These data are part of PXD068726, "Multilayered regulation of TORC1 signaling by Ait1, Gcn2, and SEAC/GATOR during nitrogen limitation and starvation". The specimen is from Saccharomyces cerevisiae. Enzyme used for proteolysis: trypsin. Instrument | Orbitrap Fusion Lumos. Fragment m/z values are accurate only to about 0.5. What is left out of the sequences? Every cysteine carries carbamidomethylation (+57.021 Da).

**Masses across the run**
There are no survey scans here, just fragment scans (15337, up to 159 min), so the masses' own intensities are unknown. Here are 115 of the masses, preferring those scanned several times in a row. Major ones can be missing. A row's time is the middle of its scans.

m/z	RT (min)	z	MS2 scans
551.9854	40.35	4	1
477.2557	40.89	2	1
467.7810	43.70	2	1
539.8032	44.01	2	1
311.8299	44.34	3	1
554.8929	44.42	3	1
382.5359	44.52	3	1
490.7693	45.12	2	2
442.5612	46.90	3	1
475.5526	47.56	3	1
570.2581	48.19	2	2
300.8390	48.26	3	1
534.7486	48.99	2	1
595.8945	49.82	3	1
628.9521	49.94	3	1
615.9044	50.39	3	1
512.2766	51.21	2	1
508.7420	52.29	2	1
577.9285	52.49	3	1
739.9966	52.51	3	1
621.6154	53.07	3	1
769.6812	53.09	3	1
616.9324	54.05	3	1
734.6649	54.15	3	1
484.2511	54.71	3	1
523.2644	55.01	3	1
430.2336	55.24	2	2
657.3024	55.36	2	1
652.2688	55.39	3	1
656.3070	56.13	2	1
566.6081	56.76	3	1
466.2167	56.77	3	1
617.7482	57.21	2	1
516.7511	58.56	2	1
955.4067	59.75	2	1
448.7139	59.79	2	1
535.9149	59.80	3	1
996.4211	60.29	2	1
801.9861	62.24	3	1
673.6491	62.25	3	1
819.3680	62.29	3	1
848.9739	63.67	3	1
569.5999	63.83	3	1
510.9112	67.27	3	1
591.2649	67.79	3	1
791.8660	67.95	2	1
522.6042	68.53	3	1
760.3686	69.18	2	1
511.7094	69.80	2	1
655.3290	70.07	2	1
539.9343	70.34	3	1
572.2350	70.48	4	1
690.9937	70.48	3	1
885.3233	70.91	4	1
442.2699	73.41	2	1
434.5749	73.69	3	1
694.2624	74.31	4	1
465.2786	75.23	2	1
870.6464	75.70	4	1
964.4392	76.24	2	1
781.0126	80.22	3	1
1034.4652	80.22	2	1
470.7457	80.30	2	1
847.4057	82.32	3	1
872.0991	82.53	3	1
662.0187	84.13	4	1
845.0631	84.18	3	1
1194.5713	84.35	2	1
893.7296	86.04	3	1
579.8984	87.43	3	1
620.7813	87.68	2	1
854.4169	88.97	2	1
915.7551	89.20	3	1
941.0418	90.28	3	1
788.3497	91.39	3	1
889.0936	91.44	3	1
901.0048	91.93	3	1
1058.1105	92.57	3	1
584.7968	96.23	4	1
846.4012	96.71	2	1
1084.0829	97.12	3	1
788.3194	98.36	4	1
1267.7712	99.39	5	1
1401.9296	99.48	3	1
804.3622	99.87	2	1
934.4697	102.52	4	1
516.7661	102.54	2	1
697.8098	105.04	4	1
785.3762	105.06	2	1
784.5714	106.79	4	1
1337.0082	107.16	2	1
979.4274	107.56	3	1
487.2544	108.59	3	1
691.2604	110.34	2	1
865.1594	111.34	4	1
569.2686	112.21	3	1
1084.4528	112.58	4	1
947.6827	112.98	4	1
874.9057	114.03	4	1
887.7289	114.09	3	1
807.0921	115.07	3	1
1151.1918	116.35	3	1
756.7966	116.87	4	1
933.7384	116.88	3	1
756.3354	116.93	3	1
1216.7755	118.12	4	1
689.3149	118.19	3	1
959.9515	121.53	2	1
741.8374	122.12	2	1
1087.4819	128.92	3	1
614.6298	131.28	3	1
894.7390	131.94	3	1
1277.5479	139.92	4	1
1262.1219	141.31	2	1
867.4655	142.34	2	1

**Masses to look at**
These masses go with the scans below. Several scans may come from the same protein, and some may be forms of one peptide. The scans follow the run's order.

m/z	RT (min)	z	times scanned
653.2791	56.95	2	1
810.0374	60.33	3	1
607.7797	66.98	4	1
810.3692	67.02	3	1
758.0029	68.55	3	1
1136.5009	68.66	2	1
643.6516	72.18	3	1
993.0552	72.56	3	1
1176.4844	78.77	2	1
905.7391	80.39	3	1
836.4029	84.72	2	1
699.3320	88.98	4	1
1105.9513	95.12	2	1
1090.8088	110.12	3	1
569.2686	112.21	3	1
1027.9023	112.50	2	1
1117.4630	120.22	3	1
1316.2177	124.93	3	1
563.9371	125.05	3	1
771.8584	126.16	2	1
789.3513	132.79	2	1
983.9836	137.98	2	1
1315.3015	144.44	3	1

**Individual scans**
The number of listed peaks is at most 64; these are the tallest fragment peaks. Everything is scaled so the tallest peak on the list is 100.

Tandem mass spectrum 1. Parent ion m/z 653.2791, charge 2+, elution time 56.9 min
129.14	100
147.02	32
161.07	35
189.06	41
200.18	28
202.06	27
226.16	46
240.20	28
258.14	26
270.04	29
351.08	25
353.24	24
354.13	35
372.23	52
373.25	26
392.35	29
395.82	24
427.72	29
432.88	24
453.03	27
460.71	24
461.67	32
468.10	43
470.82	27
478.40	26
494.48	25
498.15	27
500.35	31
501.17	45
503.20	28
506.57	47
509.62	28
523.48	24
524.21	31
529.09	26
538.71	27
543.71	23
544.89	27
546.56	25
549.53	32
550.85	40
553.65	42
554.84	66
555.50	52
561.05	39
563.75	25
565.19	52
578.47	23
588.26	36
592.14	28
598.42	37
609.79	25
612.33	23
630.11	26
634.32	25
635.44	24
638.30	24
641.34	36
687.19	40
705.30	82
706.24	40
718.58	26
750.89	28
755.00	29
Annotated peaks:
* 147.02 = y1 +K
* 468.10 = y4 +M[Oxidation]SS
* 565.19 = y5 +P
* 609.79 = y11^2
* 189.06 = b2 +ST
* 503.20 = b5 +SNL
* 634.32 = y6-H3PO4
* 705.30 = y7-H3PO4
* 258.14 = b3-H2O
* 161.07 = a2
* 706.24 = y7-H3PO4 isotope
Possible sequences:
1) STSNLAS[Phospho]PM[Oxidation]SSK [90%]

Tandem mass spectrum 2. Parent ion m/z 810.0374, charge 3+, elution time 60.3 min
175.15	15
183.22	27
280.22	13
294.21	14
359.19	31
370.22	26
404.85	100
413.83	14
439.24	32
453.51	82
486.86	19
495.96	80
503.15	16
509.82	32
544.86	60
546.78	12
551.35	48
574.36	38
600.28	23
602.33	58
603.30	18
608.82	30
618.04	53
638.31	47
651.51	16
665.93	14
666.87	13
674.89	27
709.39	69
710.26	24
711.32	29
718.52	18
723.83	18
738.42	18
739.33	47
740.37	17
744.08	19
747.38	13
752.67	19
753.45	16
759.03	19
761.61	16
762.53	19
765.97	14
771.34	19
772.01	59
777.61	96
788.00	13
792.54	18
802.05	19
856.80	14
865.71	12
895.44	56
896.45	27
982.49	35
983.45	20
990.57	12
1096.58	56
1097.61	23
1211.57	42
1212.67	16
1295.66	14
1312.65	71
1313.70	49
Annotated peaks:
* 175.15 = y1 +R
* 551.35 = y5
* 638.31 = y6 +S
* 709.39 = y7 +A
* 895.44 = y9 +SV
* 982.49 = y10 +S
* 1096.58 = y11 +N
* 1211.57 = y12 +D
* 1312.65 = y13 +T
* 359.19 = b3 +RSD
* 503.15 = b5 +SG
* 602.33 = b6 +V
* 739.33 = b7 +H
* 370.22 = b7^2
* 723.83 = b13^2
* 509.82 = b10-H3PO4^2
* 600.28 = b11-H2O^2
* 618.04 = b12-H3PO4^2
* 674.89 = b13-H3PO4^2
* 718.52 = b14-H3PO4^2
* 802.05 = b15-H2O^2
* 404.85 = b8-H3PO4^2 or y8^2
* 453.51 = b9-H3PO4^2 or b8^2
* 574.36 = a6 or b16^3
* 777.61 = prec-H3PO4^3
* 603.30 = b6 isotope
* 710.26 = y7 isotope
* 740.37 = b7 isotope
* 896.45 = y9 isotope
* 983.45 = y10 isotope
* 1097.61 = y11 isotope
* 1212.67 = y12 isotope
* 1313.70 = y13 isotope
Possible sequences:
1) RSDSGVHS[Phospho]PITDNSSVASSTTSR [99%]

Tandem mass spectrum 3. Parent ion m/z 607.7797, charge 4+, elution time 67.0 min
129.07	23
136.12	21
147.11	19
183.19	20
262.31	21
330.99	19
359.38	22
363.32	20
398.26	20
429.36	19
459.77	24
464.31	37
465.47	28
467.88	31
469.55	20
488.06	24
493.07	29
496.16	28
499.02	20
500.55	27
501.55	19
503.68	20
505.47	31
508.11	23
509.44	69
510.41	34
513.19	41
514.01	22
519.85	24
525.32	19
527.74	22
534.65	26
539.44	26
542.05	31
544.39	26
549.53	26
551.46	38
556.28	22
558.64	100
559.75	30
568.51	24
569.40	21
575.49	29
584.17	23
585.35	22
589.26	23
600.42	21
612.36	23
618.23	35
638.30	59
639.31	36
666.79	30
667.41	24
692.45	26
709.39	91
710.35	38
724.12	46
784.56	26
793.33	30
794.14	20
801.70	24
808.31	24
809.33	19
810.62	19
Same neutral mass as scan 2, at another charge, but 7 min later. Recurring here: that scan's b3, b13^2, y5, y6 and y7.
Annotated peaks:
* 262.31 = y2 +SR
* 363.32 = y3 +T
* 464.31 = y4 +T
* 551.46 = y5 +S
* 638.30 = y6 +S
* 709.39 = y7 +A
* 359.38 = b3 +RSD
* 558.64 = b10^2
* 666.79 = b12^2 +TD
* 724.12 = b13^2 +N
* 618.23 = b12-H3PO4^2
* 129.07 = a1
* 808.31 = y8 or b8-H3PO4
* 710.35 = y7 isotope
Possible sequences:
1) RSDSGVHS[Phospho]PITDNSSVASSTTSR [50%]
2) RSDS[Phospho]GVHSPITDNSSVASSTTSR [25%]
3) RS[Phospho]DSGVHSPITDNSSVASSTTSR [20%]

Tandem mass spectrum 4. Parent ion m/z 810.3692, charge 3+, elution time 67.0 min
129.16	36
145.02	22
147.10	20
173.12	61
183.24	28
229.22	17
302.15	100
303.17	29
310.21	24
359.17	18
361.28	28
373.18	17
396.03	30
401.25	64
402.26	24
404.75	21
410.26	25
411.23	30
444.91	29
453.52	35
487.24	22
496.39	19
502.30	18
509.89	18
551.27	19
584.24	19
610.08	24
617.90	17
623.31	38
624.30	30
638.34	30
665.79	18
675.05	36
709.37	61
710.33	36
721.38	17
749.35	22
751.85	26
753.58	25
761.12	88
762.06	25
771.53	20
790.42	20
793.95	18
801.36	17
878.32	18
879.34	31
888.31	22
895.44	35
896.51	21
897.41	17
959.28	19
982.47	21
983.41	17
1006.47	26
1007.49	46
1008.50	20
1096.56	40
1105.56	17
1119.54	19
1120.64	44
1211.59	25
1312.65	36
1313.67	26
Annotated peaks:
* 551.27 = y5
* 638.34 = y6 +S
* 709.37 = y7 +A
* 895.44 = y9 +SV
* 982.47 = y10 +S
* 1096.56 = y11 +N
* 1211.59 = y12 +D
* 1312.65 = y13 +T
* 359.17 = b3 +RSD
* 410.26 = b7^2
* 502.30 = b9^2 +SP
* 790.42 = y8-H2O
* 584.24 = b6-H3PO4
* 721.38 = b7-H3PO4
* 801.36 = b7-H2O
* 361.28 = b7-H3PO4^2
* 888.31 = b8-H2O
* 509.89 = b10-H3PO4^2
* 1119.54 = b11-H3PO4
* 617.90 = b12-H3PO4^2
* 675.05 = b13-H3PO4^2
* 623.31 = b19-H3PO4^3
* 129.16 = a1
* 404.75 = b8-H3PO4^2 or y8^2
* 444.91 = b12^3 or b8-H2O^2
* 453.52 = b9-H3PO4^2 or b8^2
* 710.33 = y7 isotope
* 896.51 = y9 isotope
* 1313.67 = y13 isotope
Possible sequences:
1) RSDS[Phospho]GVHSPITDNSSVASSTTSR as its M+1 isotope [85%]
2) RS[Phospho]DSGVHSPITDNSSVASSTTSR as its M+1 isotope [10%]

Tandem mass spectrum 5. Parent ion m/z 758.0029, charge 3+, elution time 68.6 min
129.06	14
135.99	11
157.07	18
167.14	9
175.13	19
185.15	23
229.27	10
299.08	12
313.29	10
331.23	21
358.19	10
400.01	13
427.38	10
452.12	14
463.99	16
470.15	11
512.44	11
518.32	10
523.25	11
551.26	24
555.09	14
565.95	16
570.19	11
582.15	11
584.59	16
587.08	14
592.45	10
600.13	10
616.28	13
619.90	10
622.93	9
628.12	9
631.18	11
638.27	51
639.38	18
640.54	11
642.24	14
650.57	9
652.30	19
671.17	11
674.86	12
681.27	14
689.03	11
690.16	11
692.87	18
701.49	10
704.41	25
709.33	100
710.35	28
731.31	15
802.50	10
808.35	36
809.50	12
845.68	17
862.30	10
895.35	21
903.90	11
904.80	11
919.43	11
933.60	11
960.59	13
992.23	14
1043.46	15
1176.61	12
Relative to scan 2, the neutral mass is about 156.10 Da lighter. Shared peaks include that scan's y1, y5, y6, y7 and y9.
Annotated peaks:
* 175.13 = y1 +R
* 551.26 = y5
* 638.27 = y6 +S
* 709.33 = y7 +A
* 808.35 = y8 +V
* 895.35 = y9 +S
* 845.68 = y16^2
* 992.23 = y19^2 +GVH
* 157.07 = y1-H2O
* 652.30 = b7-H3PO4
* 862.30 = b9-H3PO4
* 639.38 = y6 isotope
* 710.35 = y7 isotope
* 809.50 = y8 isotope
Possible sequences:
1) SDSGVHS[Phospho]PITDNSSVASSTTSR [75%]
2) S[Phospho]DSGVHSPITDNSSVASSTTSR [10%]
3) SDS[Phospho]GVHSPITDNSSVASSTTSR [5%]

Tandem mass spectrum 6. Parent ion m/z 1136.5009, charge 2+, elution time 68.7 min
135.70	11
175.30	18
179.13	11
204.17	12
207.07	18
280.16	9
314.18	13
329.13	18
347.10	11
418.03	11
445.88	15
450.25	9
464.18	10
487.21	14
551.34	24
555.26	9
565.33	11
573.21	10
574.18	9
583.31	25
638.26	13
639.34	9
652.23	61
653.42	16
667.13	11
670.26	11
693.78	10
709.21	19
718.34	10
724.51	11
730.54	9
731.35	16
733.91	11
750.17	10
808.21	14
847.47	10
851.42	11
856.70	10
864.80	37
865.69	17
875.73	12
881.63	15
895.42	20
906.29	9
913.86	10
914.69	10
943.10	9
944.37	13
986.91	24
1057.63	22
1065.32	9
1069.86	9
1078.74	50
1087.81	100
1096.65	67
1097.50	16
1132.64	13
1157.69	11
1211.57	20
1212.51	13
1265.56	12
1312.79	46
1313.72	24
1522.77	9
Against scan 2, the neutral mass is about 156.10 Da lighter. The peaks in common include that scan's y1, y5, y6, y7, y9, y11, y12 and y13. Shifted by that mass: that scan's b5 to 347.10 (b4 here), b7 to 583.31 (b6 here).
Annotated peaks:
* 175.30 = y1 +R
* 464.18 = y4 +TTS
* 551.34 = y5 +S
* 638.26 = y6 +S
* 709.21 = y7 +A
* 808.21 = y8 +V
* 895.42 = y9 +S
* 1096.65 = y11 +NS
* 1211.57 = y12 +D
* 1312.79 = y13 +T
* 1522.77 = y15 +PI
* 913.86 = y17^2 +HS[Phospho]
* 347.10 = b4
* 583.31 = b6 +VH
* 750.17 = b7 +S[Phospho]
* 847.47 = b8 +P
* 864.80 = y17-H3PO4^2
* 943.10 = y19-H3PO4^2
* 329.13 = b4-H2O
* 565.33 = b6-H2O
* 652.23 = b7-H3PO4
* 1078.74 = b11-H3PO4
* 555.26 = a6
* 1087.81 = prec-H3PO4^2
* 653.42 = b7-H3PO4 isotope
* 1097.50 = y11 isotope
* 1212.51 = y12 isotope
* 1313.72 = y13 isotope
Possible sequences:
1) SDSGVHS[Phospho]PITDNSSVASSTTSR [98%]

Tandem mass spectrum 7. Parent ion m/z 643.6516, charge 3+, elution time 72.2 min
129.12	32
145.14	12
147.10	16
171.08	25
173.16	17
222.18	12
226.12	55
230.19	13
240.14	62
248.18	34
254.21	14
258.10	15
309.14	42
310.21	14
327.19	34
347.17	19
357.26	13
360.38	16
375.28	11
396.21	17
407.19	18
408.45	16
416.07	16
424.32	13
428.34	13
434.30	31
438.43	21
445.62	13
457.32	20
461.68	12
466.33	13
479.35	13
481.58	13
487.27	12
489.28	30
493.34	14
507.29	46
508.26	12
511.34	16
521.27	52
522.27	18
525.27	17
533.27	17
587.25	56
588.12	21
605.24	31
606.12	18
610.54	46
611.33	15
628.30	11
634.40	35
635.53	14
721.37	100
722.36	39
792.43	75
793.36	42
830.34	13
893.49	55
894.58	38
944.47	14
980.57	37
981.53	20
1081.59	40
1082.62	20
Annotated peaks:
* 147.10 = y1 +K
* 248.18 = y2 +T
* 347.17 = y3 +V
* 434.30 = y4 +S
* 521.27 = y5 +S
* 634.40 = y6 +L
* 721.37 = y7 +S
* 792.43 = y8 +A
* 893.49 = y9 +T
* 980.57 = y10 +S
* 1081.59 = y11 +T
* 258.10 = b2 +EK
* 129.12 = y1-H2O
* 438.43 = y9-H2O^2
* 240.14 = b2-H2O
* 327.19 = b3-H3PO4
* 407.19 = b3-H2O
* 424.32 = b4-H3PO4
* 525.27 = b5-H3PO4
* 830.34 = b7-H2O
* 230.19 = a2 or y2-H2O
* 635.53 = y6 isotope
* 722.36 = y7 isotope
* 793.36 = y8 isotope
* 894.58 = y9 isotope
* 981.53 = y10 isotope
* 1082.62 = y11 isotope
Possible sequences:
1) EKS[Phospho]PTPQTSTASLSSVTK [75%]
2) EKSPT[Phospho]PQTSTASLSSVTK [25%]

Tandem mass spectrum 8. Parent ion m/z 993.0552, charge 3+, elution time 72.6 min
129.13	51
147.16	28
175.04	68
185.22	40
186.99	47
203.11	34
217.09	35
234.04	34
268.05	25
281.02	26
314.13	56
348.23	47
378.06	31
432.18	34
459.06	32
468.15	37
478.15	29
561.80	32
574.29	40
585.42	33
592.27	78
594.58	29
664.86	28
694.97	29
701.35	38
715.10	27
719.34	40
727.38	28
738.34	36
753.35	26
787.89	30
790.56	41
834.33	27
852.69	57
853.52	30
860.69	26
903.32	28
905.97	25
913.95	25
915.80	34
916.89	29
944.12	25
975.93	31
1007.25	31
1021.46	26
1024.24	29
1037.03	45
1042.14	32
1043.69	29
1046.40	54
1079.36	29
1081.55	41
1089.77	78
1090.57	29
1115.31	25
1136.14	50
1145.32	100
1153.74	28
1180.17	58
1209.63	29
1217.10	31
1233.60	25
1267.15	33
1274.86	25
Annotated peaks:
* 147.16 = y1 +K
* 234.04 = y2 +S
* 348.23 = y3 +N
* 592.27 = y5 +DE
* 203.11 = b2 +DS
* 574.29 = b6
* 715.10 = b13^2
* 913.95 = b16^2 +LER
* 1024.24 = b18^2 +GY
* 1136.14 = b20^2 +GS[Phospho]
* 129.13 = y1-H2O
* 1209.63 = y11-H3PO4
* 1021.46 = y17-H2O^2
* 1153.74 = y20-H3PO4^2
* 1274.86 = y23-H3PO4^2
* 1043.69 = b19-H2O^2
* 175.04 = a2
Possible sequences:
1) DSEGNAQSEEEHDLERGYGS[Phospho]DDENSK [99%]

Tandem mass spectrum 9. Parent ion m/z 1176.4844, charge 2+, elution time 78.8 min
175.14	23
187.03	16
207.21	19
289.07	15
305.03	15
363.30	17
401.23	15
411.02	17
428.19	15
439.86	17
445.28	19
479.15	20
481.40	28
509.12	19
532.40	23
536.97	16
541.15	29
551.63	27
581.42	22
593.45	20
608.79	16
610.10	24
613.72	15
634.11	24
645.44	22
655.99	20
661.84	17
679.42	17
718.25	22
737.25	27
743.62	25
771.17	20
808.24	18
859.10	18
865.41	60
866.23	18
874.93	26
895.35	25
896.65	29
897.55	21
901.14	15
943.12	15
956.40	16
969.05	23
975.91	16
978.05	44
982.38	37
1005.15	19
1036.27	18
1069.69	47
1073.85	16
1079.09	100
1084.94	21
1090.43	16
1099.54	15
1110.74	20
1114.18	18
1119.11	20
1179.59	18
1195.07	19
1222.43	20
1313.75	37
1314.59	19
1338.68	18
Relative to scan 6, the neutral mass is about 79.97 Da heavier. The peaks in common include that scan's y1, y8 and y9.
Annotated peaks:
* 175.14 = y1 +R
* 363.30 = y3 +TS
* 808.24 = y8
* 895.35 = y9 +S
* 982.38 = y10 +S
* 865.41 = y17-H3PO4^2
* 428.19 = b5-H3PO4
Possible sequences:
1) S[Phospho]DSGVHS[Phospho]PITDNSSVASSTTSR [70%]
2) SDS[Phospho]GVHS[Phospho]PITDNSSVASSTTSR [10%]
3) anything else [20%]

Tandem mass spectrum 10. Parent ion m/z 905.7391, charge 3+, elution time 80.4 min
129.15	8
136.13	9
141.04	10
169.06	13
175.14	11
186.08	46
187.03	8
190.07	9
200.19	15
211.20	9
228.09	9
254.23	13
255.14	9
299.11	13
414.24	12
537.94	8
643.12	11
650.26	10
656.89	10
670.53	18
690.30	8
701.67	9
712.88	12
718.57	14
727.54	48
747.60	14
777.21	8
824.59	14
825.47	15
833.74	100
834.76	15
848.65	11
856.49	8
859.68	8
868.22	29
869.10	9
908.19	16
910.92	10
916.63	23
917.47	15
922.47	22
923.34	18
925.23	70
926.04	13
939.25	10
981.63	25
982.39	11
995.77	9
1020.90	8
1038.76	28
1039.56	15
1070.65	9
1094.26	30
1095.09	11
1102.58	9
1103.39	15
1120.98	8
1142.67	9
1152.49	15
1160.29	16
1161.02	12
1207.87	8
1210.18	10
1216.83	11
Annotated peaks:
* 175.14 = y1 +R
* 825.47 = y8
* 922.47 = y9 +P
* 670.53 = y12^2 +NRF
* 727.54 = y13^2 +N
* 833.74 = y15^2 +PD
* 186.08 = b2 +AN
* 299.11 = b3 +L
* 414.24 = b4 +D
* 925.23 = y17-H3PO4^2
* 981.63 = y18-H3PO4^2
* 1038.76 = y19-H3PO4^2
* 1102.58 = y20-H3PO4^2
* 1160.29 = y21-H3PO4^2
* 1216.83 = y22-H3PO4^2
* 169.06 = b2-NH3
* 848.65 = b15-H3PO4^2
Possible sequences:
1) ANLDQNLNS[Phospho]PDNNRFPSSTSSSNR [99%]

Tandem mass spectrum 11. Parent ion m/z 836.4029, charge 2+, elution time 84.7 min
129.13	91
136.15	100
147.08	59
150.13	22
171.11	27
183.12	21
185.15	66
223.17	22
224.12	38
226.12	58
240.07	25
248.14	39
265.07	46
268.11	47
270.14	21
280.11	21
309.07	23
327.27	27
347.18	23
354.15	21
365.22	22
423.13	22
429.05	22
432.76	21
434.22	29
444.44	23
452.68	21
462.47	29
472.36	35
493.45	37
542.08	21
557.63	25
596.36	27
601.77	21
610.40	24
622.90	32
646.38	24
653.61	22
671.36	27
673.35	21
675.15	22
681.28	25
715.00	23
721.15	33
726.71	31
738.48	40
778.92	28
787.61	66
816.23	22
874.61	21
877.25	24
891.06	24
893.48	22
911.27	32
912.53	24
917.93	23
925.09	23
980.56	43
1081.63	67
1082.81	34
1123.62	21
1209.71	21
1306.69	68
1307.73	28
Annotated peaks:
* 147.08 = y1 +K
* 248.14 = y2 +T
* 347.18 = y3 +V
* 434.22 = y4 +S
* 721.15 = y7 +SLS
* 893.48 = y9 +TA
* 980.56 = y10 +S
* 1081.63 = y11 +T
* 1209.71 = y12 +Q
* 1306.69 = y13 +P
* 185.15 = b2 +SP
* 129.13 = y1-H2O
* 268.11 = b3-H3PO4
* 365.22 = b4-H3PO4
* 493.45 = b5-H3PO4
* 675.15 = b6-NH3
* 681.28 = b7-H3PO4
* 787.61 = prec-H3PO4^2
* 1082.81 = y11 isotope
* 1307.73 = y13 isotope
Possible sequences:
1) SPT[Phospho]PQTSTASLSSVTK [50%]
2) S[Phospho]PTPQTSTASLSSVTK [45%]

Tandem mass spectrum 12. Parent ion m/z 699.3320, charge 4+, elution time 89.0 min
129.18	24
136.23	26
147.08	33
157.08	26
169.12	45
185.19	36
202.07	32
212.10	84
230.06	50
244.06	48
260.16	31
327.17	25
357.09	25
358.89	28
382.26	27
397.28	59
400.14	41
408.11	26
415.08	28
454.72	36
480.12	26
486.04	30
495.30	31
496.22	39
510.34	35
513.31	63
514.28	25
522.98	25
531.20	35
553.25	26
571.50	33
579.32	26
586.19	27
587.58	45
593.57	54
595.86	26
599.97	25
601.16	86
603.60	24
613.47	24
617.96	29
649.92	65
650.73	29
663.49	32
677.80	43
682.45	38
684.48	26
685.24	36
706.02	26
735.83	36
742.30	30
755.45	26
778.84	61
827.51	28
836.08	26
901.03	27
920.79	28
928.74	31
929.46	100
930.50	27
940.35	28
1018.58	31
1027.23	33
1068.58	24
Annotated peaks:
* 147.08 = y1 +K
* 260.16 = y2 +L
* 397.28 = y3 +H
* 510.34 = y4 +L
* 940.35 = y8
* 1068.58 = y9 +K
* 677.80 = y13^2
* 735.83 = y14^2 +N[Deamidated]
* 778.84 = y15^2 +S
* 836.08 = y16^2 +N
* 928.74 = y18^2 +GE
* 1027.23 = y20^2 +PV
* 685.24 = y20^3
* 755.45 = y22^3 +PN
* 230.06 = b2 +DN
* 531.20 = b5 +STI
* 742.30 = b7 +PN
* 663.49 = b13^2
* 129.18 = y1-H2O
* 212.10 = b2-H2O
* 400.14 = b4-H2O
* 202.07 = a2
Possible sequences:
1) DNSTIPNPVGENSN[Deamidated]GGGDKGEEDLHLK [95%]

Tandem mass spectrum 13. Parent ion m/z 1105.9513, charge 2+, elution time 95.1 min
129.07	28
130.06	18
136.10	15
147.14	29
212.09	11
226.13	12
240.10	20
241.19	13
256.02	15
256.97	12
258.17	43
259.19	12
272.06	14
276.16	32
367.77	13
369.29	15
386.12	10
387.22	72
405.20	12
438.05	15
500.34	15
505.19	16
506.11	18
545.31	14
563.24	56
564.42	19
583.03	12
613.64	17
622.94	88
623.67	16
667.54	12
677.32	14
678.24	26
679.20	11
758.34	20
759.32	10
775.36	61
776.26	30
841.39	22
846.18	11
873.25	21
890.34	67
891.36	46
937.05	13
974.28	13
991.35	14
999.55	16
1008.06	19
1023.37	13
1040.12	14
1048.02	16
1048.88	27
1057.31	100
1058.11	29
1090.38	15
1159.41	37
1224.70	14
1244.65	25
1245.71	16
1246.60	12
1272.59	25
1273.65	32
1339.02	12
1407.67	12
Annotated peaks:
* 147.14 = y1 +K
* 276.16 = y2 +E
* 405.20 = y3 +E
* 563.24 = y5 +GT
* 678.24 = y6 +D
* 841.39 = y7 +Y
* 272.06 = b2 +RD
* 387.22 = b3 +D
* 500.34 = b4 +L
* 775.36 = b6 +CD
* 890.34 = b7 +D
* 991.35 = b8 +T
* 1090.38 = b9 +V
* 258.17 = y2-H2O
* 545.31 = y5-H2O
* 758.34 = b6-NH3
* 873.25 = b7-NH3
* 974.28 = b8-NH3
* 1159.41 = b10-H3PO4
* 1272.59 = b11-H3PO4
* 129.07 = y1-H2O or a1
* 1057.31 = prec-H3PO4^2
* 136.10 = Imm-Y
* 564.42 = y5 isotope
* 679.20 = y6 isotope
* 759.32 = b6-NH3 isotope
* 776.26 = b6 isotope
* 891.36 = b7 isotope
Possible sequences:
1) RDDLCDDTVS[Phospho]IYDGTEEK [95%]

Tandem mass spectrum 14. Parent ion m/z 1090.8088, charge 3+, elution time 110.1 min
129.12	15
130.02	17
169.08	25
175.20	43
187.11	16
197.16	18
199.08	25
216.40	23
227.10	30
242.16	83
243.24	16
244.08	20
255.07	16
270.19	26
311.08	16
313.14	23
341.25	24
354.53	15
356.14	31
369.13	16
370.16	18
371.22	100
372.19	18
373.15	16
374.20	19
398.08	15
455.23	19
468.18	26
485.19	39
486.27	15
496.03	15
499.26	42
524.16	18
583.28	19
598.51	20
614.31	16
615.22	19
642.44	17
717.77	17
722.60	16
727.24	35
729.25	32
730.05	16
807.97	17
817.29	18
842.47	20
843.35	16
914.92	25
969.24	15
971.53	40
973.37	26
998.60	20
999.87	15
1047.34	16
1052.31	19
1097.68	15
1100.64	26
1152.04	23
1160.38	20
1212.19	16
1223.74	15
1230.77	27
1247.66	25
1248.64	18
Annotated peaks:
* 175.20 = y1 +R
* 371.22 = y3 +PV
* 499.26 = y4 +K
* 598.51 = y5 +V
* 727.24 = y6 +E
* 842.47 = y7 +D
* 971.53 = y8 +E
* 1100.64 = y9 +E
* 1247.66 = y10 +F
* 807.97 = y13^2 +AS[Phospho]E
* 914.92 = y15^2 +VD
* 1230.77 = y20^2
* 129.12 = b2 +GA
* 242.16 = b3 +I
* 341.25 = b4 +V
* 485.19 = b6 +SG
* 1223.74 = b23-H3PO4^2
* 372.19 = y3 isotope
* 486.27 = b6 isotope
* 1248.64 = y10 isotope
Possible sequences:
1) GAIVSGDNPEEEEDVDAS[Phospho]EFEEDEVKPVR [99%]

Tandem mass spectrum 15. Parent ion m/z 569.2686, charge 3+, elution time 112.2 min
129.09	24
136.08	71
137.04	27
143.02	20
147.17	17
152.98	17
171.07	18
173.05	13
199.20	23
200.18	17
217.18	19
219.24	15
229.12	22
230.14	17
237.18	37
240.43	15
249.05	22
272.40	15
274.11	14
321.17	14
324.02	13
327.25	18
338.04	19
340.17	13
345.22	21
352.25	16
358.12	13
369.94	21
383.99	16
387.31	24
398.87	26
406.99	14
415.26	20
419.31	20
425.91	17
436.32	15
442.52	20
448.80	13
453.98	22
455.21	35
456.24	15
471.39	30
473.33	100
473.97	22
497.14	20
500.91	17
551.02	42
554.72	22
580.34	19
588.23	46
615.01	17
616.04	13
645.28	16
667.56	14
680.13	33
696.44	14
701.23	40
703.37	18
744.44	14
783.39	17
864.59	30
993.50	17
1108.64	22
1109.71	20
Annotated peaks:
* 147.17 = y1 +K
* 473.33 = y4 +PTK
* 237.18 = y4^2
* 588.23 = y5 +D
* 701.23 = y6 +I
* 864.59 = y7 +Y
* 993.50 = y8 +E
* 497.14 = y8^2
* 1108.64 = y9 +D
* 554.72 = y9^2
* 696.44 = y12^2 +GLL
* 217.18 = b2-H3PO4
* 274.11 = b3-H3PO4
* 387.31 = b4-H3PO4
* 580.34 = b5-H2O
* 744.44 = b7-H3PO4
* 551.02 = b9-H2O^2
* 667.56 = b12-H3PO4^2
* 136.08 = Imm-Y
* 1109.71 = y9 isotope
Possible sequences:
1) S[Phospho]M[Oxidation]GLLDEYIDPTKK [99%]

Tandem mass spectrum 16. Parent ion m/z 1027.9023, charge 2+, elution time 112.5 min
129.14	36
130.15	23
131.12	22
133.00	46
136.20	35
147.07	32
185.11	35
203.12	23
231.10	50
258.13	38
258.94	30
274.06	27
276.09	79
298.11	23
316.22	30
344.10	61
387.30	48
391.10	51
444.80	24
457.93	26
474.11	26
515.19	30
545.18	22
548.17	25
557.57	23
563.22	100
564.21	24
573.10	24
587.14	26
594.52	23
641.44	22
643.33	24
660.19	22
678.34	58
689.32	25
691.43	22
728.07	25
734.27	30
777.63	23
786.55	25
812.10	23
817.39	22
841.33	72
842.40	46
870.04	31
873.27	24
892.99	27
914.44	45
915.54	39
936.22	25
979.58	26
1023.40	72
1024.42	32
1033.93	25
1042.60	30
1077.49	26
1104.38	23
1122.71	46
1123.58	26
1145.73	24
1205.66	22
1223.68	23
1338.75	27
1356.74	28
Relative to scan 13, this peptide measures about 156.10 Da lighter. The peaks in common include scan 13's y1, y2, y5, y6 and y7. Shifted by that mass: scan 13's b3 to 231.10 (b2 here), b4 to 344.10 (b3 here), b7 to 734.27 (b6 here).
Annotated peaks:
* 147.07 = y1 +K
* 276.09 = y2 +E
* 563.22 = y5 +GTE
* 678.34 = y6 +D
* 841.33 = y7 +Y
* 231.10 = b2 +DD
* 344.10 = b3 +L
* 734.27 = b6 +CDD
* 129.14 = y1-H2O
* 258.13 = y2-H2O
* 545.18 = y5-H2O
* 660.19 = y6-H2O
* 1023.40 = y9-H3PO4
* 1104.38 = y9-NH3
* 1223.68 = y11-H3PO4
* 203.12 = a2
* 316.22 = a3
* 136.20 = Imm-Y
* 564.21 = y5 isotope
* 842.40 = y7 isotope
* 1024.42 = y9-H3PO4 isotope
Possible sequences:
1) DDLCDDTVS[Phospho]IYDGTEEK [85%]
2) DDLCDDT[Phospho]VSIYDGTEEK [15%]

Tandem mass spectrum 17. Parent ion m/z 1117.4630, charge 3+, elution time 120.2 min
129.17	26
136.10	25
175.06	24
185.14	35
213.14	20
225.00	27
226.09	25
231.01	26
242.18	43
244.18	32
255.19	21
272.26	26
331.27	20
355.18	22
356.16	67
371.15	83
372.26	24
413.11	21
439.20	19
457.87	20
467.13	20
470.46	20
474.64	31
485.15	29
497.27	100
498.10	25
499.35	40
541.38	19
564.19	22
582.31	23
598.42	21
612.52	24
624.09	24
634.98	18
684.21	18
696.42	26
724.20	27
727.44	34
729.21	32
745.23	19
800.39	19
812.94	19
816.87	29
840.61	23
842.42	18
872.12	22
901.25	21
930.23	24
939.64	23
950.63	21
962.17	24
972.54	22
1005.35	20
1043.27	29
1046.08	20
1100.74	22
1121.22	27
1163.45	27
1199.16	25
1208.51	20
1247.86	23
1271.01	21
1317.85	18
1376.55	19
Compared with scan 14, the neutral mass is about 79.96 Da heavier. The peaks in common include scan 14's b2, b3, y1, y3, y4, y5, y6 and y7.
Annotated peaks:
* 175.06 = y1 +R
* 371.15 = y3 +PV
* 499.35 = y4 +K
* 598.42 = y5 +V
* 727.44 = y6 +E
* 842.42 = y7 +D
* 1376.55 = y11
* 972.54 = y16^2
* 129.17 = b2 +GA
* 242.18 = b3 +I
* 582.31 = b7-H3PO4
* 696.42 = b8-H3PO4
* 372.26 = y3 isotope
Possible sequences:
1) GAIVS[Phospho]GDNPEEEEDVDAS[Phospho]EFEEDEVKPVR [99%]

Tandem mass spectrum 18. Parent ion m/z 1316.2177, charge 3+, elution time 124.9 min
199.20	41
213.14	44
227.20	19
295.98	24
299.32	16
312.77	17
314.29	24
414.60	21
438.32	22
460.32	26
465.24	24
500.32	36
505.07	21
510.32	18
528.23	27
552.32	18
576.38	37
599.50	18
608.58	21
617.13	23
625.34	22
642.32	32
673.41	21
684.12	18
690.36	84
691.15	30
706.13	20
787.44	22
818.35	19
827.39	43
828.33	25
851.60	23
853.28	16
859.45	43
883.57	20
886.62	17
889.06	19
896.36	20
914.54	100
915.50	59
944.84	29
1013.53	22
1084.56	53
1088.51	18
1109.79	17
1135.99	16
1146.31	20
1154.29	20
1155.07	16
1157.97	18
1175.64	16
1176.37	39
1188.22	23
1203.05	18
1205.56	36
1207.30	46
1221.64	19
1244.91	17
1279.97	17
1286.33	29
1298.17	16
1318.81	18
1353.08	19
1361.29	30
Annotated peaks:
* 576.38 = y5
* 690.36 = y6 +N
* 827.39 = y7 +H
* 914.54 = y8 +S
* 1013.53 = y9 +V
* 1084.56 = y10 +A
* 886.62 = y23^3
* 227.20 = b2 +LL
* 1088.51 = b10
* 1175.64 = b11 +S
* 199.20 = a2
* 828.33 = y7 isotope
* 915.50 = y8 isotope
Possible sequences:
1) LLPDTTLNYGSDEES[Phospho]DNGEFNGY[Phospho]GNAVSHNVNTSR [35%]
2) LLPDTTLNYGS[Phospho]DEES[Phospho]DNGEFNGYGNAVSHNVNTSR [15%]
3) LLPDTT[Phospho]LNYGSDEES[Phospho]DNGEFNGYGNAVSHNVNTSR [10%]
4) LLPDT[Phospho]TLNYGSDEES[Phospho]DNGEFNGYGNAVSHNVNTSR [5%]
5) anything else [35%]

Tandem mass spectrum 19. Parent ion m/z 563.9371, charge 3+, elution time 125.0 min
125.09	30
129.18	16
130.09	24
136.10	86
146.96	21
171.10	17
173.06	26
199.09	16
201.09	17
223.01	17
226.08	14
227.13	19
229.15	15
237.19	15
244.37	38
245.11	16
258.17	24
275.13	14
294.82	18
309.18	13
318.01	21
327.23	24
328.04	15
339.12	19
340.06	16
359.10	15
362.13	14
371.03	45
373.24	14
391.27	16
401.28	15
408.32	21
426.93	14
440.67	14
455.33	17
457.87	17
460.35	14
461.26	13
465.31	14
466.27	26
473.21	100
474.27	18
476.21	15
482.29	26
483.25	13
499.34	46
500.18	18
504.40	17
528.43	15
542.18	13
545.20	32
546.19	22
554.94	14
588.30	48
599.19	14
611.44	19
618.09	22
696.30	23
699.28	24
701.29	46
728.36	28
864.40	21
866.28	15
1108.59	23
Relative to scan 15, the neutral mass is about 15.99 Da lighter. Shared peaks include scan 15's y4, y4^2, y5, y6, y7, y9, y9^2 and y12^2.
Annotated peaks:
* 146.96 = y1 +K
* 275.13 = y2 +K
* 473.21 = y4 +PT
* 237.19 = y4^2
* 588.30 = y5 +D
* 294.82 = y5^2
* 701.29 = y6 +I
* 864.40 = y7 +Y
* 1108.59 = y9 +DE
* 554.94 = y9^2
* 611.44 = y10^2 +L
* 696.30 = y12^2 +GL
* 359.10 = y3-NH3
* 201.09 = b2-H3PO4
* 371.03 = b4-H3PO4
* 599.19 = b6-H3PO4
* 699.28 = b12-H2O^2
* 136.10 = Imm-Y
* 474.27 = y4 isotope
Possible sequences:
1) S[Phospho]MGLLDEYIDPTKK [99%]

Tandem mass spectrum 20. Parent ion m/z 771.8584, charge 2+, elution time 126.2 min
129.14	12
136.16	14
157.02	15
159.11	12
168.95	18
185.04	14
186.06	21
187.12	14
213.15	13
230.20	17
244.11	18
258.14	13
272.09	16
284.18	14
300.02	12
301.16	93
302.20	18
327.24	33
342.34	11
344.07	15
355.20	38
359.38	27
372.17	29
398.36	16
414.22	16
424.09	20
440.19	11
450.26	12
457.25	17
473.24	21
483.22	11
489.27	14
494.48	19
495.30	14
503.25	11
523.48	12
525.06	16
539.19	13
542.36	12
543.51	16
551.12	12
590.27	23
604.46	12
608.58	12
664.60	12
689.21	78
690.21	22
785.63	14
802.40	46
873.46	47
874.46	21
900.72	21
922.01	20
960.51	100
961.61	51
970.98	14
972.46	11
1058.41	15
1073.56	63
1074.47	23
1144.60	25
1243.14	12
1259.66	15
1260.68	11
Annotated peaks:
* 473.24 = y4
* 1058.41 = y9
* 186.06 = b2 +AN
* 301.16 = b3 +D
* 372.17 = b4 +A
* 542.36 = y5-H3PO4
* 802.40 = y7-H3PO4
* 873.46 = y8-H3PO4
* 960.51 = y9-H3PO4
* 1073.56 = y10-H3PO4
* 1144.60 = y11-H3PO4
* 1259.66 = y12-H3PO4
* 284.18 = b3-NH3
* 355.20 = b4-NH3
* 972.46 = b10-H3PO4
* 457.25 = a5
* 874.46 = y8-H3PO4 isotope
* 961.61 = y9-H3PO4 isotope
* 1074.47 = y10-H3PO4 isotope
* 1260.68 = y12-H3PO4 isotope
Possible sequences:
1) ANDALSAIFS[Phospho]NPSR [98%]

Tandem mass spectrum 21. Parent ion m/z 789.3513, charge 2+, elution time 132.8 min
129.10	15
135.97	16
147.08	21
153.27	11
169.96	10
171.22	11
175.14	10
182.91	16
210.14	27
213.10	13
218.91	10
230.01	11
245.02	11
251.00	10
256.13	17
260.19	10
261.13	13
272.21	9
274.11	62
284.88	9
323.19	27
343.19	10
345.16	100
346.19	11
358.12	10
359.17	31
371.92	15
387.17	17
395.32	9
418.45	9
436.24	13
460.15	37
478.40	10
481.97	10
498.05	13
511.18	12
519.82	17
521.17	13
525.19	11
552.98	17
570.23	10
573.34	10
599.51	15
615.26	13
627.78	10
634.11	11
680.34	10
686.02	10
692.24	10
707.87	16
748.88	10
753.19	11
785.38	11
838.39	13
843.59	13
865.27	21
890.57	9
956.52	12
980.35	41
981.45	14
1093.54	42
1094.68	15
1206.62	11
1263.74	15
Compared with scan 15, this peptide measures about 128.10 Da lighter. The peaks in common include that scan's y1. Moved by the same mass: scan 15's y4 to 345.16 (y3 here), y5 to 460.15 (y4 here), y6 to 573.34 (y5 here), y8 to 865.27 (y7 here), y9 to 980.35 (y8 here).
Annotated peaks:
* 147.08 = y1 +K
* 345.16 = y3 +PT
* 460.15 = y4 +D
* 573.34 = y5 +I
* 865.27 = y7 +EY
* 980.35 = y8 +D
* 1093.54 = y9 +L
* 1206.62 = y10 +L
* 1263.74 = y11 +G
* 371.92 = b3 +S[Phospho]M[Oxidation]G
* 129.10 = y1-H2O
* 230.01 = y2-H2O
* 274.11 = b3-H3PO4
* 387.17 = b4-H3PO4
* 615.26 = b6-H3PO4
* 570.23 = a5
* 135.97 = Imm-Y
* 981.45 = y8 isotope
* 1094.68 = y9 isotope
Possible sequences:
1) S[Phospho]M[Oxidation]GLLDEYIDPTK [99%]

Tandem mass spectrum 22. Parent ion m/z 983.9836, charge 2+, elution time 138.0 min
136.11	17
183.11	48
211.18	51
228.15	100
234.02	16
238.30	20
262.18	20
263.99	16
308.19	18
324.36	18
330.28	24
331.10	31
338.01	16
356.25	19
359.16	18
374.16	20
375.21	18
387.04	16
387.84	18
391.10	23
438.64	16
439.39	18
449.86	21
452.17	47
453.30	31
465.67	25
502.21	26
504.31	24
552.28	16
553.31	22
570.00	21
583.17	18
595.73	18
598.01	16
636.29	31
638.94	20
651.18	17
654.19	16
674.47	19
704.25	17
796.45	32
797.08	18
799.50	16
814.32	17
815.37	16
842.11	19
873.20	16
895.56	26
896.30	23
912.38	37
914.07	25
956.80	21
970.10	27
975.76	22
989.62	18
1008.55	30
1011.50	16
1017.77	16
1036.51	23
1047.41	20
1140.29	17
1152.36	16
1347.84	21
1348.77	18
Annotated peaks:
* 234.02 = y2 +SK
* 331.10 = y3 +P
* 815.37 = y7
* 912.38 = y8 +P
* 1011.50 = y9 +V
* 797.08 = y14^2
* 228.15 = b2 +IN
* 375.21 = b3 +F
* 504.31 = b4 +E
* 814.32 = y8-H3PO4
* 211.18 = b2-NH3
* 799.50 = a7
Possible sequences:
1) INFEPILEVPETSS[Phospho]PSK [65%]
2) INFEPILEVPETS[Phospho]SPSK [25%]
3) INFEPILEVPET[Phospho]SSPSK [10%]

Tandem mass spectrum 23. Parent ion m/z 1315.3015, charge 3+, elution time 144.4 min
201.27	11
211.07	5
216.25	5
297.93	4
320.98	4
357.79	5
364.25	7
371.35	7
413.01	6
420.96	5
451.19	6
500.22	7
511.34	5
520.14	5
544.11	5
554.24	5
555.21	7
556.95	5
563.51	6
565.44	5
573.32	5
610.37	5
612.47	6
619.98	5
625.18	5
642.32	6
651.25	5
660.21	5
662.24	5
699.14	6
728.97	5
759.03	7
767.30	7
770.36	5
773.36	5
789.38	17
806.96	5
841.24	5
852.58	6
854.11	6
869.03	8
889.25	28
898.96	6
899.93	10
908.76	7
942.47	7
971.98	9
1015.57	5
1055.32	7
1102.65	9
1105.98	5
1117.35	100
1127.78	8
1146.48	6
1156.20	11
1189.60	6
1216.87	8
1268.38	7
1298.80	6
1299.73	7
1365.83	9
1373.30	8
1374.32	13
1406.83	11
Annotated peaks:
* 371.35 = y3 +PVR
* 612.47 = y5 +LQ
* 770.36 = y7 +AS
* 1015.57 = y10 +SAS
* 1102.65 = y11 +S
* 1298.80 = y13 +PV
* 1117.35 = b22^2
* 806.96 = y17-H3PO4^2
* 899.93 = y19-H3PO4^2
* 660.21 = b7-H2O
* 773.36 = b8-H2O
Possible sequences:
1) SSSESSLLDIDPIM[Oxidation]AQPTASSVASSS[Phospho]PVSSASASLQPVR as its M+1 isotope [45%]
2) SSSESSLLDIDPIM[Oxidation]AQPTASSVAS[Phospho]SSPVSSASASLQPVR as its M+1 isotope [10%]
3) SSSESSLLDIDPIM[Oxidation]AQPTASSVASS[Phospho]SPVSSASASLQPVR as its M+1 isotope [10%]
4) anything else [35%]

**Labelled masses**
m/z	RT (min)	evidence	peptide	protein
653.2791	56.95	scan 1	STSNLAS[Phospho]PM[Oxidation]SSK	INP53
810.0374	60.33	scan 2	RSDSGVHS[Phospho]PITDNSSVASSTTSR	REG1
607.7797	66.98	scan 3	RSDSGVHS[Phospho]PITDNSSVASSTTSR (site uncertain)	REG1
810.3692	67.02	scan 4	RSDS[Phospho]GVHSPITDNSSVASSTTSR as its M+1 isotope (site uncertain)	REG1
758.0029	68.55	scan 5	SDSGVHS[Phospho]PITDNSSVASSTTSR (site uncertain)	REG1
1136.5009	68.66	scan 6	SDSGVHS[Phospho]PITDNSSVASSTTSR	REG1
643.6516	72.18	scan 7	EKS[Phospho]PTPQTSTASLSSVTK (site uncertain)	INP53
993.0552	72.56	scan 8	DSEGNAQSEEEHDLERGYGS[Phospho]DDENSK	REG1
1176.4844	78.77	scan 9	S[Phospho]DSGVHS[Phospho]PITDNSSVASSTTSR (uncertain)	REG1, if the peptide is right
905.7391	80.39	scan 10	ANLDQNLNS[Phospho]PDNNRFPSSTSSSNR	REG1
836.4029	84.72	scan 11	SPT[Phospho]PQTSTASLSSVTK (site uncertain)	INP53
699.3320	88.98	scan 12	DNSTIPNPVGENSN[Deamidated]GGGDKGEEDLHLK	REG1
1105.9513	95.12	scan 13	RDDLCDDTVS[Phospho]IYDGTEEK	DAL4
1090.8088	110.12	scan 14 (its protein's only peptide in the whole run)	GAIVSGDNPEEEEDVDAS[Phospho]EFEEDEVKPVR	LEM3 (rests on one peptide)
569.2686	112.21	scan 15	S[Phospho]M[Oxidation]GLLDEYIDPTKK	REG1
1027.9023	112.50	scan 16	DDLCDDTVS[Phospho]IYDGTEEK (site uncertain)	DAL4
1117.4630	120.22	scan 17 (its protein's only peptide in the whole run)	GAIVS[Phospho]GDNPEEEEDVDAS[Phospho]EFEEDEVKPVR	LEM3 (rests on one peptide)
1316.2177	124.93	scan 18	LLPDTTLNYGSDEES[Phospho]DNGEFNGY[Phospho]GNAVSHNVNTSR (only a guess)	REG1, if the peptide is right
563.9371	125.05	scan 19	S[Phospho]MGLLDEYIDPTKK	REG1
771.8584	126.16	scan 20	ANDALSAIFS[Phospho]NPSR	DAL4
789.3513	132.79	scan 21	S[Phospho]M[Oxidation]GLLDEYIDPTK	REG1
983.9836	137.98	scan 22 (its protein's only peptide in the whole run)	INFEPILEVPETSS[Phospho]PSK (site uncertain)	RAD9 (rests on one peptide)
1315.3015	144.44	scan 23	SSSESSLLDIDPIM[Oxidation]AQPTASSVASSS[Phospho]PVSSASASLQPVR as its M+1 isotope (only a guess)	INP53, if the peptide is right

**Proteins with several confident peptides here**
- Scans 1, 7 and 11: 3 peptides of Polyphosphatidylinositol phosphatase INP53 (INP53, Q12271). These scans cover residues 984-1001 and 1029-1040 of its 1107 residues. Scan 23 may belong here too.
- Scans 2, 3, 4, 5, 6, 8, 10, 12, 15, 19 and 21: 7 peptides of Resistance to glucose repression protein 1 (REG1, Q00816). These scans cover residues 75-88, 235-260, 359-385, 413-436 and 569-591 of its 1014 residues. Scans 9 and 18 may belong here too.
- Scans 13, 16 and 20: 3 peptides of Allantoin permease (DAL4, Q04895). These scans cover residues 2-15 and 615-632 of its 635 residues.